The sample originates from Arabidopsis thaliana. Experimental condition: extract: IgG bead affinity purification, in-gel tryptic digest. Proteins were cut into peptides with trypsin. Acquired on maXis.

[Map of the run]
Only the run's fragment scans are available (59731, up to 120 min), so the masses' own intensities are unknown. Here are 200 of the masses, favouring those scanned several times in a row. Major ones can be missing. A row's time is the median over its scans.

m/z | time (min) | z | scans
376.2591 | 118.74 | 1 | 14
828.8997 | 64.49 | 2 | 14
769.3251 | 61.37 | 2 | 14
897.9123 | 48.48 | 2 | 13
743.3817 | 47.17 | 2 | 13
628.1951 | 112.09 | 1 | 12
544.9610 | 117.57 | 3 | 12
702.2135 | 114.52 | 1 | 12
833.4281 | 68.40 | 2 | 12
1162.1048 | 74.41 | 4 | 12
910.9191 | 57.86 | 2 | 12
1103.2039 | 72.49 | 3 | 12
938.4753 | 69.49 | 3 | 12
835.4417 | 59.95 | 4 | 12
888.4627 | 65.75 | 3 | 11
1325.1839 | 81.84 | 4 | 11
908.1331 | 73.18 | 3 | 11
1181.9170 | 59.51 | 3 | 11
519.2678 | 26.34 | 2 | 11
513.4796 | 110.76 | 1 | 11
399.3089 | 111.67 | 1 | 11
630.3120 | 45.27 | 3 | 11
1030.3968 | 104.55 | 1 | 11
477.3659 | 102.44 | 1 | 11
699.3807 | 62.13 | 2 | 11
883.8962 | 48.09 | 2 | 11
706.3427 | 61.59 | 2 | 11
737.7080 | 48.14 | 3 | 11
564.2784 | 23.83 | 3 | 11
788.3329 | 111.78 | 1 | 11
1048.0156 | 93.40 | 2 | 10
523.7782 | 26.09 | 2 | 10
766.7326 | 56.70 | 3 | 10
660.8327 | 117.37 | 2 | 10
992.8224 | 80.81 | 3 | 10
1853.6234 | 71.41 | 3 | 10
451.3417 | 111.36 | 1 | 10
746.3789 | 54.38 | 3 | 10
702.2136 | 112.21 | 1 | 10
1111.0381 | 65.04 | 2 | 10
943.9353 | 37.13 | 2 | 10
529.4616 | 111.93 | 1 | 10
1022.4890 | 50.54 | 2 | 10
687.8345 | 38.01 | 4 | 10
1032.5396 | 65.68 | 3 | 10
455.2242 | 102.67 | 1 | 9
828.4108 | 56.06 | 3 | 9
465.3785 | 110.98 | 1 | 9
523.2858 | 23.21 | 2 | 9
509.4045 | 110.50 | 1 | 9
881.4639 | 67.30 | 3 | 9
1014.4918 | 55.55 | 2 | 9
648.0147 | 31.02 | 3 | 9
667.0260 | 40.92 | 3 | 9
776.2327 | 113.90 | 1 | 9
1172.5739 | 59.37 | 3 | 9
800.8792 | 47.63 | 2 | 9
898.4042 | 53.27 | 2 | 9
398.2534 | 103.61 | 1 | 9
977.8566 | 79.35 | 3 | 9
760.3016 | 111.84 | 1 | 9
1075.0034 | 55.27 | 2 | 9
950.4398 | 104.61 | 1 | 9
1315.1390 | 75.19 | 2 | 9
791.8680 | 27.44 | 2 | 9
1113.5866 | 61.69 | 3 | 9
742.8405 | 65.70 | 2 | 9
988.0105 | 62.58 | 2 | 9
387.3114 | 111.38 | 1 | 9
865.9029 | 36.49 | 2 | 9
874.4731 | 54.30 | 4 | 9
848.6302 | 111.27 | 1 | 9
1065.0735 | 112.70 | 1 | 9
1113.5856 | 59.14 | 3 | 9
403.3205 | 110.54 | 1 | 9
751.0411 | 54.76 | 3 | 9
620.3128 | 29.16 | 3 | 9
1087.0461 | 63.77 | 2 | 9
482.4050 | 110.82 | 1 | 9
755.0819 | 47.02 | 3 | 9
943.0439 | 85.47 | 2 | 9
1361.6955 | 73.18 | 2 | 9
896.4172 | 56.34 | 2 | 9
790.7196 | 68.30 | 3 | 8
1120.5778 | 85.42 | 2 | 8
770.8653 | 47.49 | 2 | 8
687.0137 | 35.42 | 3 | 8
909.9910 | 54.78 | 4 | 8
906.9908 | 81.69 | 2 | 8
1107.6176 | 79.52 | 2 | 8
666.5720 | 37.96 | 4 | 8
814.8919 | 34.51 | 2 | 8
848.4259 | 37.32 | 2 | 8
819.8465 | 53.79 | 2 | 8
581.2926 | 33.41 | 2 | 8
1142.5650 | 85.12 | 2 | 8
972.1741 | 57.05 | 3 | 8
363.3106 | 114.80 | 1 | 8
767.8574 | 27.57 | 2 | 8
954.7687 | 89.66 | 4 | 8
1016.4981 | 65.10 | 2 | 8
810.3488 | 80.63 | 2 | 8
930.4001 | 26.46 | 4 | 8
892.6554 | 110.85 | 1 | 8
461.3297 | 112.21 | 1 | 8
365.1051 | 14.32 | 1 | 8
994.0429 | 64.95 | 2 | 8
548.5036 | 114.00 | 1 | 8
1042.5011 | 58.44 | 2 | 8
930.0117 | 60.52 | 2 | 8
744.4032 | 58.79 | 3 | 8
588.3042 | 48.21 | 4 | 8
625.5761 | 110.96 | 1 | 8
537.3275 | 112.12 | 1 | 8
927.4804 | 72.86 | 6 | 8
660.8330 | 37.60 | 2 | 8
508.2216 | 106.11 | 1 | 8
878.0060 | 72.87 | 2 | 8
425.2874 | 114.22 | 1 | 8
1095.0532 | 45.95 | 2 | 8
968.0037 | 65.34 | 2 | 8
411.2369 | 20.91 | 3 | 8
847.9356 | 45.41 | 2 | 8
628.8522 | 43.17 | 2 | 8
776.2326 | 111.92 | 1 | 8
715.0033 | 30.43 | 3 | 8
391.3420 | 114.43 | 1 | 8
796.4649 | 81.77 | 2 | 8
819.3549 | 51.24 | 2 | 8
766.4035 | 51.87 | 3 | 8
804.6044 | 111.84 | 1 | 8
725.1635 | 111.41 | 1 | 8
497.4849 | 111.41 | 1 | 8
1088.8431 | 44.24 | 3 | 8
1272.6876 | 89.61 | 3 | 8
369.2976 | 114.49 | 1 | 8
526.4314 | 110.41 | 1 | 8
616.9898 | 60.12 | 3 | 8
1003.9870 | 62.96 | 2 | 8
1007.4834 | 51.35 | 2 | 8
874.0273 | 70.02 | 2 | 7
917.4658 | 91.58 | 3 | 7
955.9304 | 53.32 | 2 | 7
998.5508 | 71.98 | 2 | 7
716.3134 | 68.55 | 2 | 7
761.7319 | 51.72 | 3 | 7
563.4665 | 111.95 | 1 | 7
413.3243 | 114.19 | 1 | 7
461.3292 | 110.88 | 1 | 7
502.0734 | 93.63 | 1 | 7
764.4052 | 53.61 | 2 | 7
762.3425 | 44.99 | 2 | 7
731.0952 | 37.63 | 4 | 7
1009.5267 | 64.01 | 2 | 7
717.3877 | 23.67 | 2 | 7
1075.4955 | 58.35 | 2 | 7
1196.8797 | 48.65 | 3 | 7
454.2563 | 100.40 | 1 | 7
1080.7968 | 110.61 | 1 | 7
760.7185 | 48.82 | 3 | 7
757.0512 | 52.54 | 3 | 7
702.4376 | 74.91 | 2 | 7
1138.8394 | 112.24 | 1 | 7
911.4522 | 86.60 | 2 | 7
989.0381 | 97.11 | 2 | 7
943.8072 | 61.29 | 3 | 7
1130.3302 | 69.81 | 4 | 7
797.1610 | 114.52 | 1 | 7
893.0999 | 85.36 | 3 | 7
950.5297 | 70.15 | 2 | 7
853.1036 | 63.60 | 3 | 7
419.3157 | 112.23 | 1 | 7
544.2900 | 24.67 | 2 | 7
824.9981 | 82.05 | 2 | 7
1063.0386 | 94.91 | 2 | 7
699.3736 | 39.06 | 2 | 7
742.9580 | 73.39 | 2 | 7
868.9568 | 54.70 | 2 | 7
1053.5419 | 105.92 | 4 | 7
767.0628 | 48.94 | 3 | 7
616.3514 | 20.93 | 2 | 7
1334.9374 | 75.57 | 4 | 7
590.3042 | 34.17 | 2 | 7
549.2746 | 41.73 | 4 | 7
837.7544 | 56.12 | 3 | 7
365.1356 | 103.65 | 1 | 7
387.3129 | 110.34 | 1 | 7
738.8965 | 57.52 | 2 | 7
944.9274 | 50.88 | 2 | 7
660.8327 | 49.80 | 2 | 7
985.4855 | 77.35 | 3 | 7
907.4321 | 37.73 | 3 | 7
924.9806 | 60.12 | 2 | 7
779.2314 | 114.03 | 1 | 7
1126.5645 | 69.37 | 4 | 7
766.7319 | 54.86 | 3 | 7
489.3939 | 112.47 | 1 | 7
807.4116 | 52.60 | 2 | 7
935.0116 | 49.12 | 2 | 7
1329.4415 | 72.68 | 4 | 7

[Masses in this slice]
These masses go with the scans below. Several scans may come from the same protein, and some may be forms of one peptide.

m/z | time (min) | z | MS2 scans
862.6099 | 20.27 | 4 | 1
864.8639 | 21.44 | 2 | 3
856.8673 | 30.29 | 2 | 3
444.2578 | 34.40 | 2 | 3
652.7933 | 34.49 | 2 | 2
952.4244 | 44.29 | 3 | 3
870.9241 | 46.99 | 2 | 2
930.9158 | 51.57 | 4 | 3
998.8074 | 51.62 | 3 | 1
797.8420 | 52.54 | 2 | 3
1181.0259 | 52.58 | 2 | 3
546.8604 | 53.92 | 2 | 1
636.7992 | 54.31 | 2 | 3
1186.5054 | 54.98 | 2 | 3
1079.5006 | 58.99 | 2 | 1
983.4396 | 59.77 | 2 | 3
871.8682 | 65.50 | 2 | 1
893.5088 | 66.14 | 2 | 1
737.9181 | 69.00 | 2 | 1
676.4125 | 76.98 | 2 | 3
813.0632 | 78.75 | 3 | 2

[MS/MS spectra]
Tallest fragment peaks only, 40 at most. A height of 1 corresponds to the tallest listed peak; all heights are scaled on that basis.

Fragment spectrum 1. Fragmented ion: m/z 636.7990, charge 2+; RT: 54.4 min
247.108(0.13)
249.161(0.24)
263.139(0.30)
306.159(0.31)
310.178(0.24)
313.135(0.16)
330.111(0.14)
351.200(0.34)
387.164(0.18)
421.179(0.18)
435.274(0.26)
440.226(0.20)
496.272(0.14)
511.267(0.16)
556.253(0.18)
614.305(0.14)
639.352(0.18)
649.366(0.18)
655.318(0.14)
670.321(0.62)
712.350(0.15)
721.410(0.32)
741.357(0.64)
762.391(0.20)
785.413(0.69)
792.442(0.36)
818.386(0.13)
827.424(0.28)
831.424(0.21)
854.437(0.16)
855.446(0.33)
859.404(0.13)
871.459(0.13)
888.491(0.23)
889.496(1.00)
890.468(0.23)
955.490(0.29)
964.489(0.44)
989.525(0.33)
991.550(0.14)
Top candidate: ADMTLAGFDGFK (strong)
Fragment assignments: 351.20: y3; 670.32: y6; 741.36: y7; 854.44: y8; 955.49: y9

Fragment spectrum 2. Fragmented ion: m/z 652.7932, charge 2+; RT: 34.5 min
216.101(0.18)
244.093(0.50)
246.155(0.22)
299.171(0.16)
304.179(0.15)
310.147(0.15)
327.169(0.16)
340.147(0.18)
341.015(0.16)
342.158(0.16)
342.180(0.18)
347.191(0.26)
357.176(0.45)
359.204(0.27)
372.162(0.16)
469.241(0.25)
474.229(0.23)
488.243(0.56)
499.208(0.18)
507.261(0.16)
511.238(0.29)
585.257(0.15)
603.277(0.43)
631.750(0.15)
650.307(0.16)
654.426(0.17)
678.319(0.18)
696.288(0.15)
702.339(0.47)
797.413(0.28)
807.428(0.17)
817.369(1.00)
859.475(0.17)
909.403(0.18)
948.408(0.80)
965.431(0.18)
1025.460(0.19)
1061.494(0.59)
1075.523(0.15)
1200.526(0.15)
Top candidate: NELMDVDEPSR (very strong)
Fragment assignments: 244.09: b2; 340.15: b3-NH3; 342.18: y3-NH3; 357.18: b3; 359.20: y3; 488.24: y4; 585.26: y5-H2O; 603.28: y5; 702.34: y6; 817.37: y7; 948.41: y8; 1061.49: y9

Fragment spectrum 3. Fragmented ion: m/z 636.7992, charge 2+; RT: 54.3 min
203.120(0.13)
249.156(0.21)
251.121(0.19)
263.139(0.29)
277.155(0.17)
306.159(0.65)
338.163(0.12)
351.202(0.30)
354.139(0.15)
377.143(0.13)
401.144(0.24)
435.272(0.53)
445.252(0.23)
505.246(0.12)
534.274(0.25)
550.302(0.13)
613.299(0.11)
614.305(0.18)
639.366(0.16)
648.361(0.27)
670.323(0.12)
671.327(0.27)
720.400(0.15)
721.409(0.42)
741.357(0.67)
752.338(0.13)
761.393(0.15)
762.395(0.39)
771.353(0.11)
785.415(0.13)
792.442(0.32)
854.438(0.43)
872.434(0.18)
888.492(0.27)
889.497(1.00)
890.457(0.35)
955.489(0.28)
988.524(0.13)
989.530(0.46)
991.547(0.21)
The same precursor as scan 1 and at about the same time. Shared peaks include that scan's y3, y6, y7, y8 and y9.
Top candidate: ADMTLAGFDGFK (very strong)
Fragment assignments: 277.16: y2-NH3; 351.20: y3; 377.14: internal-GFDG; 401.14: b4-H2O; 613.30: y5; 670.32: y6; 741.36: y7; 854.44: y8; 955.49: y9

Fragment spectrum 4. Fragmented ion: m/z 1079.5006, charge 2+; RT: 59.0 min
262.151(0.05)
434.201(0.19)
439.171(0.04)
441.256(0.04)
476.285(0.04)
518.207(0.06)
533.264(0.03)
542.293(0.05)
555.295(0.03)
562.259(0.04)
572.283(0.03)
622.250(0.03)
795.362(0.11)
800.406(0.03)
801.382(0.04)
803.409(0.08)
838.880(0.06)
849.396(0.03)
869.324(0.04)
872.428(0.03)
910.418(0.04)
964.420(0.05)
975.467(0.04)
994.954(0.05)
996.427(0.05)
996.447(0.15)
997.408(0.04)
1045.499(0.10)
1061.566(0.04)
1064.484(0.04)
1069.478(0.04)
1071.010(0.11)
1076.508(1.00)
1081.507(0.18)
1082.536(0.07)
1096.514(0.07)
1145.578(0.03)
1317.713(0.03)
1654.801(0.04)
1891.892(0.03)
Top candidate: GILGYTDEDVVSNDFVGDSR (strong)
Fragment assignments: 262.15: y2; 434.20: y4; 533.26: y5; 795.36: y7; 849.40: b8; 964.42: b9; 996.45: y9; 1045.50: b10-H2O

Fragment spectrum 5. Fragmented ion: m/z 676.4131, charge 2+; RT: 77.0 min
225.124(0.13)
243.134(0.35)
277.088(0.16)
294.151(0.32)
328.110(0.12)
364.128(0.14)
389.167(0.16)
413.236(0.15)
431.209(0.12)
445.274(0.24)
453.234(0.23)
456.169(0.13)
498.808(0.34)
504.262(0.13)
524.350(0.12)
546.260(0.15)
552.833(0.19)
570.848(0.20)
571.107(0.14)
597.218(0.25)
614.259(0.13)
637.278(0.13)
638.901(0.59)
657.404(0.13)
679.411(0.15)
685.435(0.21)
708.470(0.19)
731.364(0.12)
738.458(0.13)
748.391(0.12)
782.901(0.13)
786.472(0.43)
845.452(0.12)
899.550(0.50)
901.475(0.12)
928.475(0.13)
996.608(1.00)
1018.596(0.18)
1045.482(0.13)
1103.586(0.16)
Top candidate: ELLPLLDILANK (strong)
Fragment assignments: 225.12: b2-H2O; 243.13: b2; 413.24: internal-DILA; 445.27: y4; 498.81: y9(2+); 786.47: y7; 899.55: y8; 996.61: y9

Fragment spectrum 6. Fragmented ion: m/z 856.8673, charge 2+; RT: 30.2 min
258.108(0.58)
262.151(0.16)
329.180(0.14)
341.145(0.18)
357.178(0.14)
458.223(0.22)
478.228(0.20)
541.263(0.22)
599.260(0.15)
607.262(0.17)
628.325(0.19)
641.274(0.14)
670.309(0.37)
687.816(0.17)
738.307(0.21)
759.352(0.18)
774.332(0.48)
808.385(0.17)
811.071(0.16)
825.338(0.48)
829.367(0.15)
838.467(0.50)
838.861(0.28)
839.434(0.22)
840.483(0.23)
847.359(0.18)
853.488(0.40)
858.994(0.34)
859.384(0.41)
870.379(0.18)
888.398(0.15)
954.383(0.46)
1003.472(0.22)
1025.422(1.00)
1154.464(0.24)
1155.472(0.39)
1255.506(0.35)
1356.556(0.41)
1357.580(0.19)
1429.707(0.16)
Top candidate: AGEVTTEAESMESESR (very strong)
Fragment assignments: 258.11: b3; 262.15: y2; 329.18: a4; 357.18: b4; 458.22: b5; 478.23: y4; 541.26: b6-H2O; 607.26: y5; 670.31: b7-H2O; 738.31: y6; 759.35: b8; 825.34: y7; 870.38: b9-H2O; 888.40: b9; 954.38: y8; 1025.42: y9; 1154.46: y10; 1255.51: y11; 1356.56: y12

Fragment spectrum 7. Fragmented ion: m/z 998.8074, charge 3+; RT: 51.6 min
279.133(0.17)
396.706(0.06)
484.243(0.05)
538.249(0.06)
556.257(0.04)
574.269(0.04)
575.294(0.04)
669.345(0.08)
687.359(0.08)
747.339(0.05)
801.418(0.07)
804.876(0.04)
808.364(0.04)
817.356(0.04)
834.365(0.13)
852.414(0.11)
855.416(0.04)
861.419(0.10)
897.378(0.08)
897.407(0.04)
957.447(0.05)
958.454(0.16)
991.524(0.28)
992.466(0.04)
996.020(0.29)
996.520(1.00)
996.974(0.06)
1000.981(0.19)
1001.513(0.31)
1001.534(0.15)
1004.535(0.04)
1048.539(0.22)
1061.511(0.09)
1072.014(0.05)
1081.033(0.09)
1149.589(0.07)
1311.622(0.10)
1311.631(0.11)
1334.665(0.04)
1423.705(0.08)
Top candidate: MVSTSEQAPSSSSNPGINATPVLDFSGGTR (weak)
Fragment assignments: 575.29: y11(2+); 801.42: y16(2+); 834.37: b8; 852.41: y8; 1048.54: y10; 1072.01: y22-H2O(2+); 1081.03: y22(2+); 1149.59: y11; 1334.67: y13

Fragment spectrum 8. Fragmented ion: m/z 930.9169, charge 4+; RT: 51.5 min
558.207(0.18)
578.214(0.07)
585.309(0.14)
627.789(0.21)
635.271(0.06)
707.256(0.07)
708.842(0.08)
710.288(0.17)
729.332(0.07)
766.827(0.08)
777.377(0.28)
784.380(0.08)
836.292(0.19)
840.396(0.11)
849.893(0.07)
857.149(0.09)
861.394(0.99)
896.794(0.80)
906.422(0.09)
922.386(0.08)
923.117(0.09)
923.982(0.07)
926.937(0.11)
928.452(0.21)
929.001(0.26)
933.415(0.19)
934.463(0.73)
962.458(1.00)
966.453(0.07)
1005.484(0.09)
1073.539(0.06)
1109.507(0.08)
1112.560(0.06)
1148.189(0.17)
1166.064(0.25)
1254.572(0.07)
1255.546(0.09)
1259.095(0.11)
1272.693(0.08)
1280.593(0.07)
Top candidate: DYPSDEEPAAEGEPTSILDEATHTNPADEHVVER (weak)
Fragment assignments: 558.21: internal-PSDEE; 578.21: b5; 707.26: b6; 836.29: b7; 861.39: y32(4+); 906.42: y25(3+); 962.46: y27(3+); 1005.48: y28(3+); 1148.19: y32(3+); 1166.06: y21(2+); 1259.10: y23(2+)

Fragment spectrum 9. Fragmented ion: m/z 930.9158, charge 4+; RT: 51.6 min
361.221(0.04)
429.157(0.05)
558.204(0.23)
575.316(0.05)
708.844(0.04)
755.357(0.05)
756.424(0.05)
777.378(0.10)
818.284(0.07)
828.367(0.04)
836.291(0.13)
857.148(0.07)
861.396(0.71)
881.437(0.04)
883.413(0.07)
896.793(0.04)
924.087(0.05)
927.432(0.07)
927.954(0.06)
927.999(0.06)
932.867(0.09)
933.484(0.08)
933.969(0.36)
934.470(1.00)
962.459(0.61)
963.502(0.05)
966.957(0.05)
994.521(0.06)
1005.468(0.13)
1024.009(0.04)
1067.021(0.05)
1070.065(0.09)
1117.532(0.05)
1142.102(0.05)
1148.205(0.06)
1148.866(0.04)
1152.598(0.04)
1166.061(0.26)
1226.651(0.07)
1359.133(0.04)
Top candidate: DYPSDEEPAAEGEPTSILDEATHTNPADEHVVER (strong)
Fragment assignments: 558.20: internal-PSDEE; 818.28: b7-H2O; 836.29: b7; 861.40: y32(4+); 883.41: y7; 962.46: y27(3+); 966.96: y17(2+); 1005.47: y28(3+); 1067.02: y19(2+); 1117.53: y20(2+); 1148.21: y32(3+); 1166.06: y21(2+); 1359.13: y25(2+)

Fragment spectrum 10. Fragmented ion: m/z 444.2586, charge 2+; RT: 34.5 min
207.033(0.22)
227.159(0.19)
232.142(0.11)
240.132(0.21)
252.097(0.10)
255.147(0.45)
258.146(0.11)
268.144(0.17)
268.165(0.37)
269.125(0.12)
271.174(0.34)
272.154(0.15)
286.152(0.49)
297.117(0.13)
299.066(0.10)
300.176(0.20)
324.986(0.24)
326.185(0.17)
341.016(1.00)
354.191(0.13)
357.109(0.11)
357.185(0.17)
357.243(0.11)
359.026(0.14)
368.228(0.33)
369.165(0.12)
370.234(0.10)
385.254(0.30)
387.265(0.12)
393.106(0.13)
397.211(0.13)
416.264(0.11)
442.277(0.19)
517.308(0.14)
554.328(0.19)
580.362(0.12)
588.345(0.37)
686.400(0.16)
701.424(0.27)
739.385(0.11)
Top candidate: WLATLQR (strong)
Fragment assignments: 286.15: y2-NH3; 300.18: b2; 416.26: y3; 517.31: y4; 588.35: y5; 701.42: y6

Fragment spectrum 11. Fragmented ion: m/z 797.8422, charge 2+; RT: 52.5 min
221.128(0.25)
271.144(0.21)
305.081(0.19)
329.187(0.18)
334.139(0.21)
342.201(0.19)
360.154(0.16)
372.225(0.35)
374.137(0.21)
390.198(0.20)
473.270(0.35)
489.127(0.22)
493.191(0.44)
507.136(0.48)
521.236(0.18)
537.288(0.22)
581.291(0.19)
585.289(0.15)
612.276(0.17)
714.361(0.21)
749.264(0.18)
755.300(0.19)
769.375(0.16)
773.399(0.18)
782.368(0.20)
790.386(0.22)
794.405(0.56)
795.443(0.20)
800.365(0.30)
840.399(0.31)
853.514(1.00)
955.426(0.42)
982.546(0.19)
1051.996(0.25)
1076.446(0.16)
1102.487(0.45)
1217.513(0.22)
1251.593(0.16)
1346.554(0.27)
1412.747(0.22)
Top candidate: FTEDFDFTAMNEK (very strong)
Fragment assignments: 221.13: a2; 360.15: b3-H2O; 390.20: y3; 493.19: b4; 521.24: y4; 840.40: y7; 955.43: y8; 1102.49: y9; 1217.51: y10; 1346.55: y11

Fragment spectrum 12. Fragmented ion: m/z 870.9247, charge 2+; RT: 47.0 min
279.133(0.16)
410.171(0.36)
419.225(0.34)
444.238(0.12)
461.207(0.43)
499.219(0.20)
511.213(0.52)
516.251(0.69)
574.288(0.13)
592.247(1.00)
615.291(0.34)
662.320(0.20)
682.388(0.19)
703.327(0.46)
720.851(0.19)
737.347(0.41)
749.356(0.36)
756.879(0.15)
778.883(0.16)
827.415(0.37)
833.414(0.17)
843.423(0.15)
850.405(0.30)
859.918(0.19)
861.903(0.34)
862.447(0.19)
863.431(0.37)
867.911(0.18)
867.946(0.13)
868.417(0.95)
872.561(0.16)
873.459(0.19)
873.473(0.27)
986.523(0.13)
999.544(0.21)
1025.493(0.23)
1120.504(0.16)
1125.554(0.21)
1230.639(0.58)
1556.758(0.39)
Top candidate: SPPNDPFLGISPQDEK (strong)
Fragment assignments: 511.21: b5; 703.33: y6; 778.88: y14(2+); 827.42: y15(2+); 850.41: b8-H2O; 868.42: b8; 986.52: y9; 1125.55: b11; 1230.64: y11; 1556.76: y14

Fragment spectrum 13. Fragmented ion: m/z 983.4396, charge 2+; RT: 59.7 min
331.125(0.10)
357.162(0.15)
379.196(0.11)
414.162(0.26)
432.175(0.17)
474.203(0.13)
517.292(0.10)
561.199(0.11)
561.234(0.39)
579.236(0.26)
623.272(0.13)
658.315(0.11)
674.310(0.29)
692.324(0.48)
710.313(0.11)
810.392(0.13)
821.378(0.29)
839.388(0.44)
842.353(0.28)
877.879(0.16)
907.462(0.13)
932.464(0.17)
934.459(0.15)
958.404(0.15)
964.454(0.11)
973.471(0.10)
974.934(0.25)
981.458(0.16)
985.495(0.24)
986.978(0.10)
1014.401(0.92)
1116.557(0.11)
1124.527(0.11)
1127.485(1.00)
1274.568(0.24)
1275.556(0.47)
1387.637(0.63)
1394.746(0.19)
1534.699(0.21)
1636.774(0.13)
Top candidate: SDQTFLFLGDGYSSEDGK (strong)
Fragment assignments: 331.13: b3; 414.16: b4-H2O; 432.18: b4; 561.23: b5-H2O; 579.24: b5; 674.31: b6-H2O; 692.32: b6; 821.38: b7-H2O; 839.39: b7; 842.35: y8; 934.46: b8-H2O; 974.93: prec-NH3(2+); 1014.40: y10; 1124.53: b10; 1127.49: y11; 1387.64: y13; 1534.70: y14

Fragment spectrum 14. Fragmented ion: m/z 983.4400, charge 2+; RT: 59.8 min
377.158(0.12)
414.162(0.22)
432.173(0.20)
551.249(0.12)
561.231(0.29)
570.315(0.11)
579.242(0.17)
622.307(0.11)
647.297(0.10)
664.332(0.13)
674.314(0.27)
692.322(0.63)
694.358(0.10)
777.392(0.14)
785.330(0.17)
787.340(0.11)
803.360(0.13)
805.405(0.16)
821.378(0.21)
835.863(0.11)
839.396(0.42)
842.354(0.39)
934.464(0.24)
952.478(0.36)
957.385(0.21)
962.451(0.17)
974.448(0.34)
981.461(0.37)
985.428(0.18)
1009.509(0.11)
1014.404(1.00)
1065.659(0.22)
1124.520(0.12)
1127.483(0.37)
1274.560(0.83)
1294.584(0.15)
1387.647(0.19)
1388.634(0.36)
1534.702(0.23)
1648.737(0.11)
Same precursor as scan 13 and at about the same time. The peaks in common include that scan's b6, b7, b10, y8, y10, y11, y13 and y14.
Top candidate: SDQTFLFLGDGYSSEDGK (strong)
Fragment assignments: 414.16: b4-H2O; 432.17: b4; 551.25: a5; 561.23: b5-H2O; 579.24: b5; 664.33: a6; 674.31: b6-H2O; 692.32: b6; 785.33: y7; 821.38: b7-H2O; 839.40: b7; 842.35: y8; 934.46: b8-H2O; 952.48: b8; 957.39: y9; 974.45: prec-H2O(2+); 1009.51: b9; 1014.40: y10; 1124.52: b10; 1127.48: y11; 1274.56: y12; 1387.65: y13; 1534.70: y14

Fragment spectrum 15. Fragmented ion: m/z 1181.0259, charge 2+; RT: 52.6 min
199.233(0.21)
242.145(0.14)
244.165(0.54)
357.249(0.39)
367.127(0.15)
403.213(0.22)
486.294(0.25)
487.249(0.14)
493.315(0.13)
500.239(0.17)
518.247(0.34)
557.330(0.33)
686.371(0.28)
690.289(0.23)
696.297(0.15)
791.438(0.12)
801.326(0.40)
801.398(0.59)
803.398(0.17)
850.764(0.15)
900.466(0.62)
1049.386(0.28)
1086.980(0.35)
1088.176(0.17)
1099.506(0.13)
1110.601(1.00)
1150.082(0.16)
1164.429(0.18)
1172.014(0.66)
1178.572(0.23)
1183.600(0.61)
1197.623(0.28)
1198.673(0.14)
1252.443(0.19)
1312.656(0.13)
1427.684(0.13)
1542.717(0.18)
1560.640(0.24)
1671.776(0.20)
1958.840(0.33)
Top candidate: STTLDGDEDDDSPIVDEAELPK (very strong)
Fragment assignments: 244.17: y2; 357.25: y3; 403.21: b4; 486.29: y4; 500.24: b5-H2O; 518.25: b5; 557.33: y5; 686.37: y6; 690.29: b7; 801.33: b8-H2O; 801.40: y7; 900.47: y8; 1049.39: b10; 1086.98: y20(2+); 1110.60: y10; 1164.43: b11; 1172.01: prec-H2O(2+); 1197.62: y11; 1312.66: y12; 1427.68: y13; 1542.72: y14; 1560.64: b15; 1671.78: y15; 1958.84: y18

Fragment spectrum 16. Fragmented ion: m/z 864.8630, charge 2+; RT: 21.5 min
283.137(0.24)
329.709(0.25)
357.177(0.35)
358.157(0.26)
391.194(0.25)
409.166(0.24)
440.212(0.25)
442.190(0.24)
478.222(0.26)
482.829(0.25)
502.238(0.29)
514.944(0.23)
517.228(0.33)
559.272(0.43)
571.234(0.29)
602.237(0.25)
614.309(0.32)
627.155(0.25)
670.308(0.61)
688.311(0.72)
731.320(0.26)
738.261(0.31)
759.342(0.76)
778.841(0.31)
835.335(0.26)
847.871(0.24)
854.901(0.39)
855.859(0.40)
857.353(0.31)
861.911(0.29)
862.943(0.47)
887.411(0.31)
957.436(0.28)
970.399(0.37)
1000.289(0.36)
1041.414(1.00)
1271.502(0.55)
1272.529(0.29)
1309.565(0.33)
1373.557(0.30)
Against scan 6, the neutral mass is about 15.99 Da heavier. The peaks in common include scan 6's b4, b8 and y4. Shifted by that mass: scan 6's y9 to 1041.41, y11 to 1271.50.
Top candidate: AGEVTTEAESM(+15.99)ESESR (strong)
Fragment assignments: 357.18: b4; 391.19: y3; 440.21: b5-H2O; 478.22: y4; 559.27: b6; 670.31: b7-H2O; 688.31: b7; 759.34: b8; 855.86: prec-H2O(2+); 1041.41: y9; 1271.50: y11

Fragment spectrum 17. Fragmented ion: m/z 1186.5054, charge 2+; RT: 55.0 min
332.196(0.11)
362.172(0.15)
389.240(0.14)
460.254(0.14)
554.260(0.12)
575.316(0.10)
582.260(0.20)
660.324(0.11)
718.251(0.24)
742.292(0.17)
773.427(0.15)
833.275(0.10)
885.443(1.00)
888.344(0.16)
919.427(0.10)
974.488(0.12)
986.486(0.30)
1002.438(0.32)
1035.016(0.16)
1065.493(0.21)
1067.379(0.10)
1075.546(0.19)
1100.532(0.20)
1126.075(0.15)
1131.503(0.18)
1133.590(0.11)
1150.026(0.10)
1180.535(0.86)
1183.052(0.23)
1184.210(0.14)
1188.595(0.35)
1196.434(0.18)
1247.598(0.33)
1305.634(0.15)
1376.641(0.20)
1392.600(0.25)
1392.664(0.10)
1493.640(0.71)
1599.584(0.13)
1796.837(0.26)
Top candidate: SDADDDVDFSETTSNPTWLEK (very strong)
Fragment assignments: 389.24: y3; 575.32: y4; 718.25: b7; 773.43: y6; 833.28: b8; 974.49: y8; 1067.38: b10; 1075.55: y9; 1196.43: b11; 1305.63: y11; 1392.66: y12; 1599.58: b15

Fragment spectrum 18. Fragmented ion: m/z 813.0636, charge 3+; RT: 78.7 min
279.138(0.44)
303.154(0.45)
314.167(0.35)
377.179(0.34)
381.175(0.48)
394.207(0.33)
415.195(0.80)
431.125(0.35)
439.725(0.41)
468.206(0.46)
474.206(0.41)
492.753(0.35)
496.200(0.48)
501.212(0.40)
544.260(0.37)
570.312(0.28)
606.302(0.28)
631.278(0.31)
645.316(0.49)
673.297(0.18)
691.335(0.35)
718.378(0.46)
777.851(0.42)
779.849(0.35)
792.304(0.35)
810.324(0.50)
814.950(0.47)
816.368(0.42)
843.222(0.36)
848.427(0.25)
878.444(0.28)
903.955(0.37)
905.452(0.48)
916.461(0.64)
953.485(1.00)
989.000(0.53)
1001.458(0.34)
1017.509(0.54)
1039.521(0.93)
Top candidate: ETETAVTDFLDVVTGFELDHAK (strong)
Fragment assignments: 903.96: y16(2+); 916.46: y8; 953.49: y17(2+); 989.00: y18(2+); 1017.51: y9; 1039.52: y19(2+)

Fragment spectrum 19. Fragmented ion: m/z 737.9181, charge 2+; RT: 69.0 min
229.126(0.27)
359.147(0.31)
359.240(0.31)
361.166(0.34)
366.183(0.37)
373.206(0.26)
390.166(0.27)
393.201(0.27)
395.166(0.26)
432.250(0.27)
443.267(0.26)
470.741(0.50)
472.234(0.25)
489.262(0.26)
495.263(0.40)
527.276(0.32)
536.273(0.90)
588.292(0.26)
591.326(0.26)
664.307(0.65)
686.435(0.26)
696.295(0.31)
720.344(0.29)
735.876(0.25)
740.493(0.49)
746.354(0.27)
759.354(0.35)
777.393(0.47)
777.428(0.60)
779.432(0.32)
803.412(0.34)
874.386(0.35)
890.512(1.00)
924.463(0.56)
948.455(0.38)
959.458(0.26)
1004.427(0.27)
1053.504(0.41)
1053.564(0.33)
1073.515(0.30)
Top candidate: AEALSLLSVMTAIR (strong)
Fragment assignments: 359.24: y3; 443.27: y4-NH3; 472.23: b5; 591.33: y5; 777.43: y7; 890.51: y8

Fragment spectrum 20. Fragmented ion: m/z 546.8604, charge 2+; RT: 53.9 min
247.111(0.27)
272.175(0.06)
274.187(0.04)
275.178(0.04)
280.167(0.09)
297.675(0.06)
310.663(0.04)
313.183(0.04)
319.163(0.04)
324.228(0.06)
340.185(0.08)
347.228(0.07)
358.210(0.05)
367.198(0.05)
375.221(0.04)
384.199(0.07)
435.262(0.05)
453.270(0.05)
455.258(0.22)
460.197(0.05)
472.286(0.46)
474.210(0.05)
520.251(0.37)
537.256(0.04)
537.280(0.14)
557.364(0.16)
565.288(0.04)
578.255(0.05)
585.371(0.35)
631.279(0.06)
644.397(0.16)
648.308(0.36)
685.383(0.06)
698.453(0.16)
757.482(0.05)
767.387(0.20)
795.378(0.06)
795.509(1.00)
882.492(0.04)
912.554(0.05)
Top candidate: LAIPIIPTVR (very strong)
Fragment assignments: 274.19: y2; 324.23: internal-IPI; 358.21: y3-NH3; 455.26: y4-NH3; 472.29: y4; 585.37: y5; 698.45: y6; 795.51: y7

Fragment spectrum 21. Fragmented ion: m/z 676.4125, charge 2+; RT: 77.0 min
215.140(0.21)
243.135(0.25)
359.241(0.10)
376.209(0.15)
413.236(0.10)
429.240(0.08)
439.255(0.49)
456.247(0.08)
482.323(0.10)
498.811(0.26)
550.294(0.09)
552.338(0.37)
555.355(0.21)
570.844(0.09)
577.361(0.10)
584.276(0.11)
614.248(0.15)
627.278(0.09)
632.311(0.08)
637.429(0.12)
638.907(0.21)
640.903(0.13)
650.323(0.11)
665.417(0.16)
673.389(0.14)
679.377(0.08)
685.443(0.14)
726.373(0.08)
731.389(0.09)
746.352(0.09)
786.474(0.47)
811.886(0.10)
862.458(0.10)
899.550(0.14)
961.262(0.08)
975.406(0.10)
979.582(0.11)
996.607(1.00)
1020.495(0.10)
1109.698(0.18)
The same precursor as scan 5 and at about the same time. The peaks in common include that scan's b2, y7, y8, y9 and y9(2+).
Top candidate: ELLPLLDILANK (strong)
Fragment assignments: 215.14: a2; 243.14: b2; 439.26: internal-PLLD; 498.81: y9(2+); 552.34: internal-PLLDI; 555.36: y10(2+); 673.39: y6; 786.47: y7; 899.55: y8; 979.58: y9-NH3; 996.61: y9; 1109.70: y10

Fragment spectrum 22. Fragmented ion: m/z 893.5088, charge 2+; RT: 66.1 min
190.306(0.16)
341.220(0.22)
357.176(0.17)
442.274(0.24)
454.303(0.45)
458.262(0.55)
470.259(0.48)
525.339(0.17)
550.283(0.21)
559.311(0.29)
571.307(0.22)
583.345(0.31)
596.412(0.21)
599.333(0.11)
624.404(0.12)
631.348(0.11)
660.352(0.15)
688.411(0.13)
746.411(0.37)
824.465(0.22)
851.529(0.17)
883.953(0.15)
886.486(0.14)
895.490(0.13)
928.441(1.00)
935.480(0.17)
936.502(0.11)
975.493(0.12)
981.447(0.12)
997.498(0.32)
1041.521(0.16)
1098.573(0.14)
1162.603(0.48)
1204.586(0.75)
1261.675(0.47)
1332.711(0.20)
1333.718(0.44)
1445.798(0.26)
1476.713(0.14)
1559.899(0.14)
Top candidate: NILLAVNLFQTTPVDK (very strong)
Fragment assignments: 341.22: b3; 454.30: b4; 458.26: y4; 525.34: b5; 559.31: y5; 596.41: a6; 624.40: b6; 631.35: y11(2+); 660.35: y6; 851.53: b8; 935.48: y8; 1162.60: y10; 1261.68: y11; 1332.71: y12; 1445.80: y13
Likely interfering peptide: LDQLIYIPLPDEDSR, 2+, precursor 893.96. Ions: 357.18: b3; 470.26: b4; 583.35: b5; 746.41: b6; 928.44: y8; 1041.52: y9; 1204.59: y10

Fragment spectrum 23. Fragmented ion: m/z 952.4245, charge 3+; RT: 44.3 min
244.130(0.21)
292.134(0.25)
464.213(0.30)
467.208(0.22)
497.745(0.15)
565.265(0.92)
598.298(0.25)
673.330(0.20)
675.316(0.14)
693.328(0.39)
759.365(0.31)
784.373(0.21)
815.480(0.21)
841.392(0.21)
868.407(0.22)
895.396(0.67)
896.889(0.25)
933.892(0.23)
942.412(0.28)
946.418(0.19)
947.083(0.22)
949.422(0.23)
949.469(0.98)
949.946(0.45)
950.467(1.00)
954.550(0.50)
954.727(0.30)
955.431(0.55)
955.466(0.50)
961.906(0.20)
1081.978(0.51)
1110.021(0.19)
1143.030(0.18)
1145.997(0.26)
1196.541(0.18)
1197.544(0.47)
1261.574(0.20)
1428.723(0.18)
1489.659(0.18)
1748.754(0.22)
Top candidate: TAYQTQELENFYMENPHPTEEQR (weak)
Fragment assignments: 464.21: b4; 565.27: b5; 675.32: b6-H2O; 693.33: b6; 759.37: y6; 946.42: prec-H2O(3+); 1081.98: y17(2+); 1146.00: y18(2+); 1196.54: y19(2+); 1748.75: b14

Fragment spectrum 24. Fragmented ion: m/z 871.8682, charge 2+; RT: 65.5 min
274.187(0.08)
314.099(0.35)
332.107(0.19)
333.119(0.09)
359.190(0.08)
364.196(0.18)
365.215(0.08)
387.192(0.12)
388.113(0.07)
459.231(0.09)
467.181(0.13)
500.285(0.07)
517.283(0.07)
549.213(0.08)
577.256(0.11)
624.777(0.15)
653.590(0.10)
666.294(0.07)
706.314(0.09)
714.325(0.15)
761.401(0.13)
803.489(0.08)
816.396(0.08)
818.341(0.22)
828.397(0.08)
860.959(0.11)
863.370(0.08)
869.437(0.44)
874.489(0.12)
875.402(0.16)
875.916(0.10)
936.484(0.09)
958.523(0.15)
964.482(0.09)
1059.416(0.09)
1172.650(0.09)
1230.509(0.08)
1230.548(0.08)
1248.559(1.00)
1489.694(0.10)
Top candidate: DSEYPSFVFDDYMK (weak)
Fragment assignments: 314.10: b3-H2O; 332.11: b3; 624.78: y10(2+); 706.31: y11(2+); 818.34: y6; 863.37: prec-NH3(2+); 1230.55: y10-H2O; 1248.56: y10

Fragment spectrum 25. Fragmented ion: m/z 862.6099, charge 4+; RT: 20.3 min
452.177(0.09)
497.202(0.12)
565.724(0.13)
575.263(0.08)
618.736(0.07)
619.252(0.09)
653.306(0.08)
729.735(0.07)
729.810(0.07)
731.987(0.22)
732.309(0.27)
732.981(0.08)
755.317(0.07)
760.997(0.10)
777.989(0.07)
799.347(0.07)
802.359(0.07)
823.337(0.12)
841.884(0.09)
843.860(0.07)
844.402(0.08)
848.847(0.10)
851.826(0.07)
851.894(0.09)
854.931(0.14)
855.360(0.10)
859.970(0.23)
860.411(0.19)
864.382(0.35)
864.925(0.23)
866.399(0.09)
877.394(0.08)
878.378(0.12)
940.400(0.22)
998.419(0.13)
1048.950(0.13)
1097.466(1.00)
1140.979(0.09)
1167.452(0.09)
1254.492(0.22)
Top candidate: KEESTSSEDSSSPTDESQNDGSAEKEESDEVK (strong)
Fragment assignments: 497.20: b9(2+); 575.26: b5; 618.74: b12-H2O(2+); 731.99: y20(3+); 732.31: b7-NH3; 761.00: y21(3+); 848.85: b16(2+); 878.38: b8; 998.42: y18(2+); 1048.95: y19(2+); 1097.47: y20(2+); 1140.98: y21(2+); 1167.45: b11; 1254.49: b12

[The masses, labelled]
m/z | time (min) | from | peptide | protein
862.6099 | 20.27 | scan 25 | KEESTSSEDSSSPTDESQNDGSAEKEESDEVK | PSL4
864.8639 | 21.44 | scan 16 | AGEVTTEAESM(+15.99)ESESR | hypothetical protein (A0A384KM82)
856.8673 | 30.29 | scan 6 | AGEVTTEAESMESESR | hypothetical protein (A0A384KM82)
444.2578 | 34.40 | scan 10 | WLATLQR | HDG6 (or a close relative)
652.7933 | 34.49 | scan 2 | NELMDVDEPSR | PSL4
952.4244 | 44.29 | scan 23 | TAYQTQELENFYMENPHPTEEQR (uncertain) | HDG6, if the peptide is right
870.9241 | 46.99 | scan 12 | SPPNDPFLGISPQDEK | PSL4
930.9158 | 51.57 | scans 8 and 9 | DYPSDEEPAAEGEPTSILDEATHTNPADEHVVER | PSL4
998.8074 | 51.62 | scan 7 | MVSTSEQAPSSSSNPGINATPVLDFSGGTR (uncertain) | HDG6, if the peptide is right
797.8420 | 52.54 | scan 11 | FTEDFDFTAMNEK | DCP5 (A0A178WFG5)
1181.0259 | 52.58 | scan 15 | STTLDGDEDDDSPIVDEAELPK | DCP5 (A0A178WFG5)
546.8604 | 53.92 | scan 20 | LAIPIIPTVR | hypothetical protein (A0A384KM82)
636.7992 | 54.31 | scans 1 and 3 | ADMTLAGFDGFK | hypothetical protein (A0A384KM82)
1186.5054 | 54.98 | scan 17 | SDADDDVDFSETTSNPTWLEK | PSL4
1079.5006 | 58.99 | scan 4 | GILGYTDEDVVSNDFVGDSR | GAPCP1
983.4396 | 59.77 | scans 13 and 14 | SDQTFLFLGDGYSSEDGK | hypothetical protein (A0A384KM82)
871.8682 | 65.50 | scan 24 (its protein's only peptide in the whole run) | DSEYPSFVFDDYMK (uncertain) | ACO2, if the peptide is right (rests on one peptide)
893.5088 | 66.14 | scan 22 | NILLAVNLFQTTPVDK | PSL4
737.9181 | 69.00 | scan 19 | AEALSLLSVMTAIR | At5g45160
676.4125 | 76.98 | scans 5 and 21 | ELLPLLDILANK | hypothetical protein (A0A384KM82)
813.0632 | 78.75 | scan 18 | ETETAVTDFLDVVTGFELDHAK | At5g45160

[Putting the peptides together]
- Scans 1, 3, 5, 6, 13, 14, 16, 20 and 21: 5 peptides of hypothetical protein (At3g04470, A0A384KM82). These scans cover residues 37-52, 185-196, 200-217, 479-490 and 514-523 of its 640 residues.
- Scans 2, 9, 12, 17, 22 and 25: 6 peptides of Glucosidase 2 subunit beta (PSL4, Q9FM96). These scans cover residues 31-46, 271-336, 439-459, 466-481 and 597-607 of its 647 residues. Scan 8 may belong here too.
- Scans 11 and 15: 2 peptides of DCP5 (AXX17_At1g26440, A0A178WFG5). These scans cover residues 461-473 and 486-507 of its 611 residues.
- Scans 18 and 19: 2 peptides of Protein ROOT HAIR DEFECTIVE 3 homolog 2 (At5g45160, Q9FKE9). These scans cover residues 494-515 and 580-593 of its 834 residues.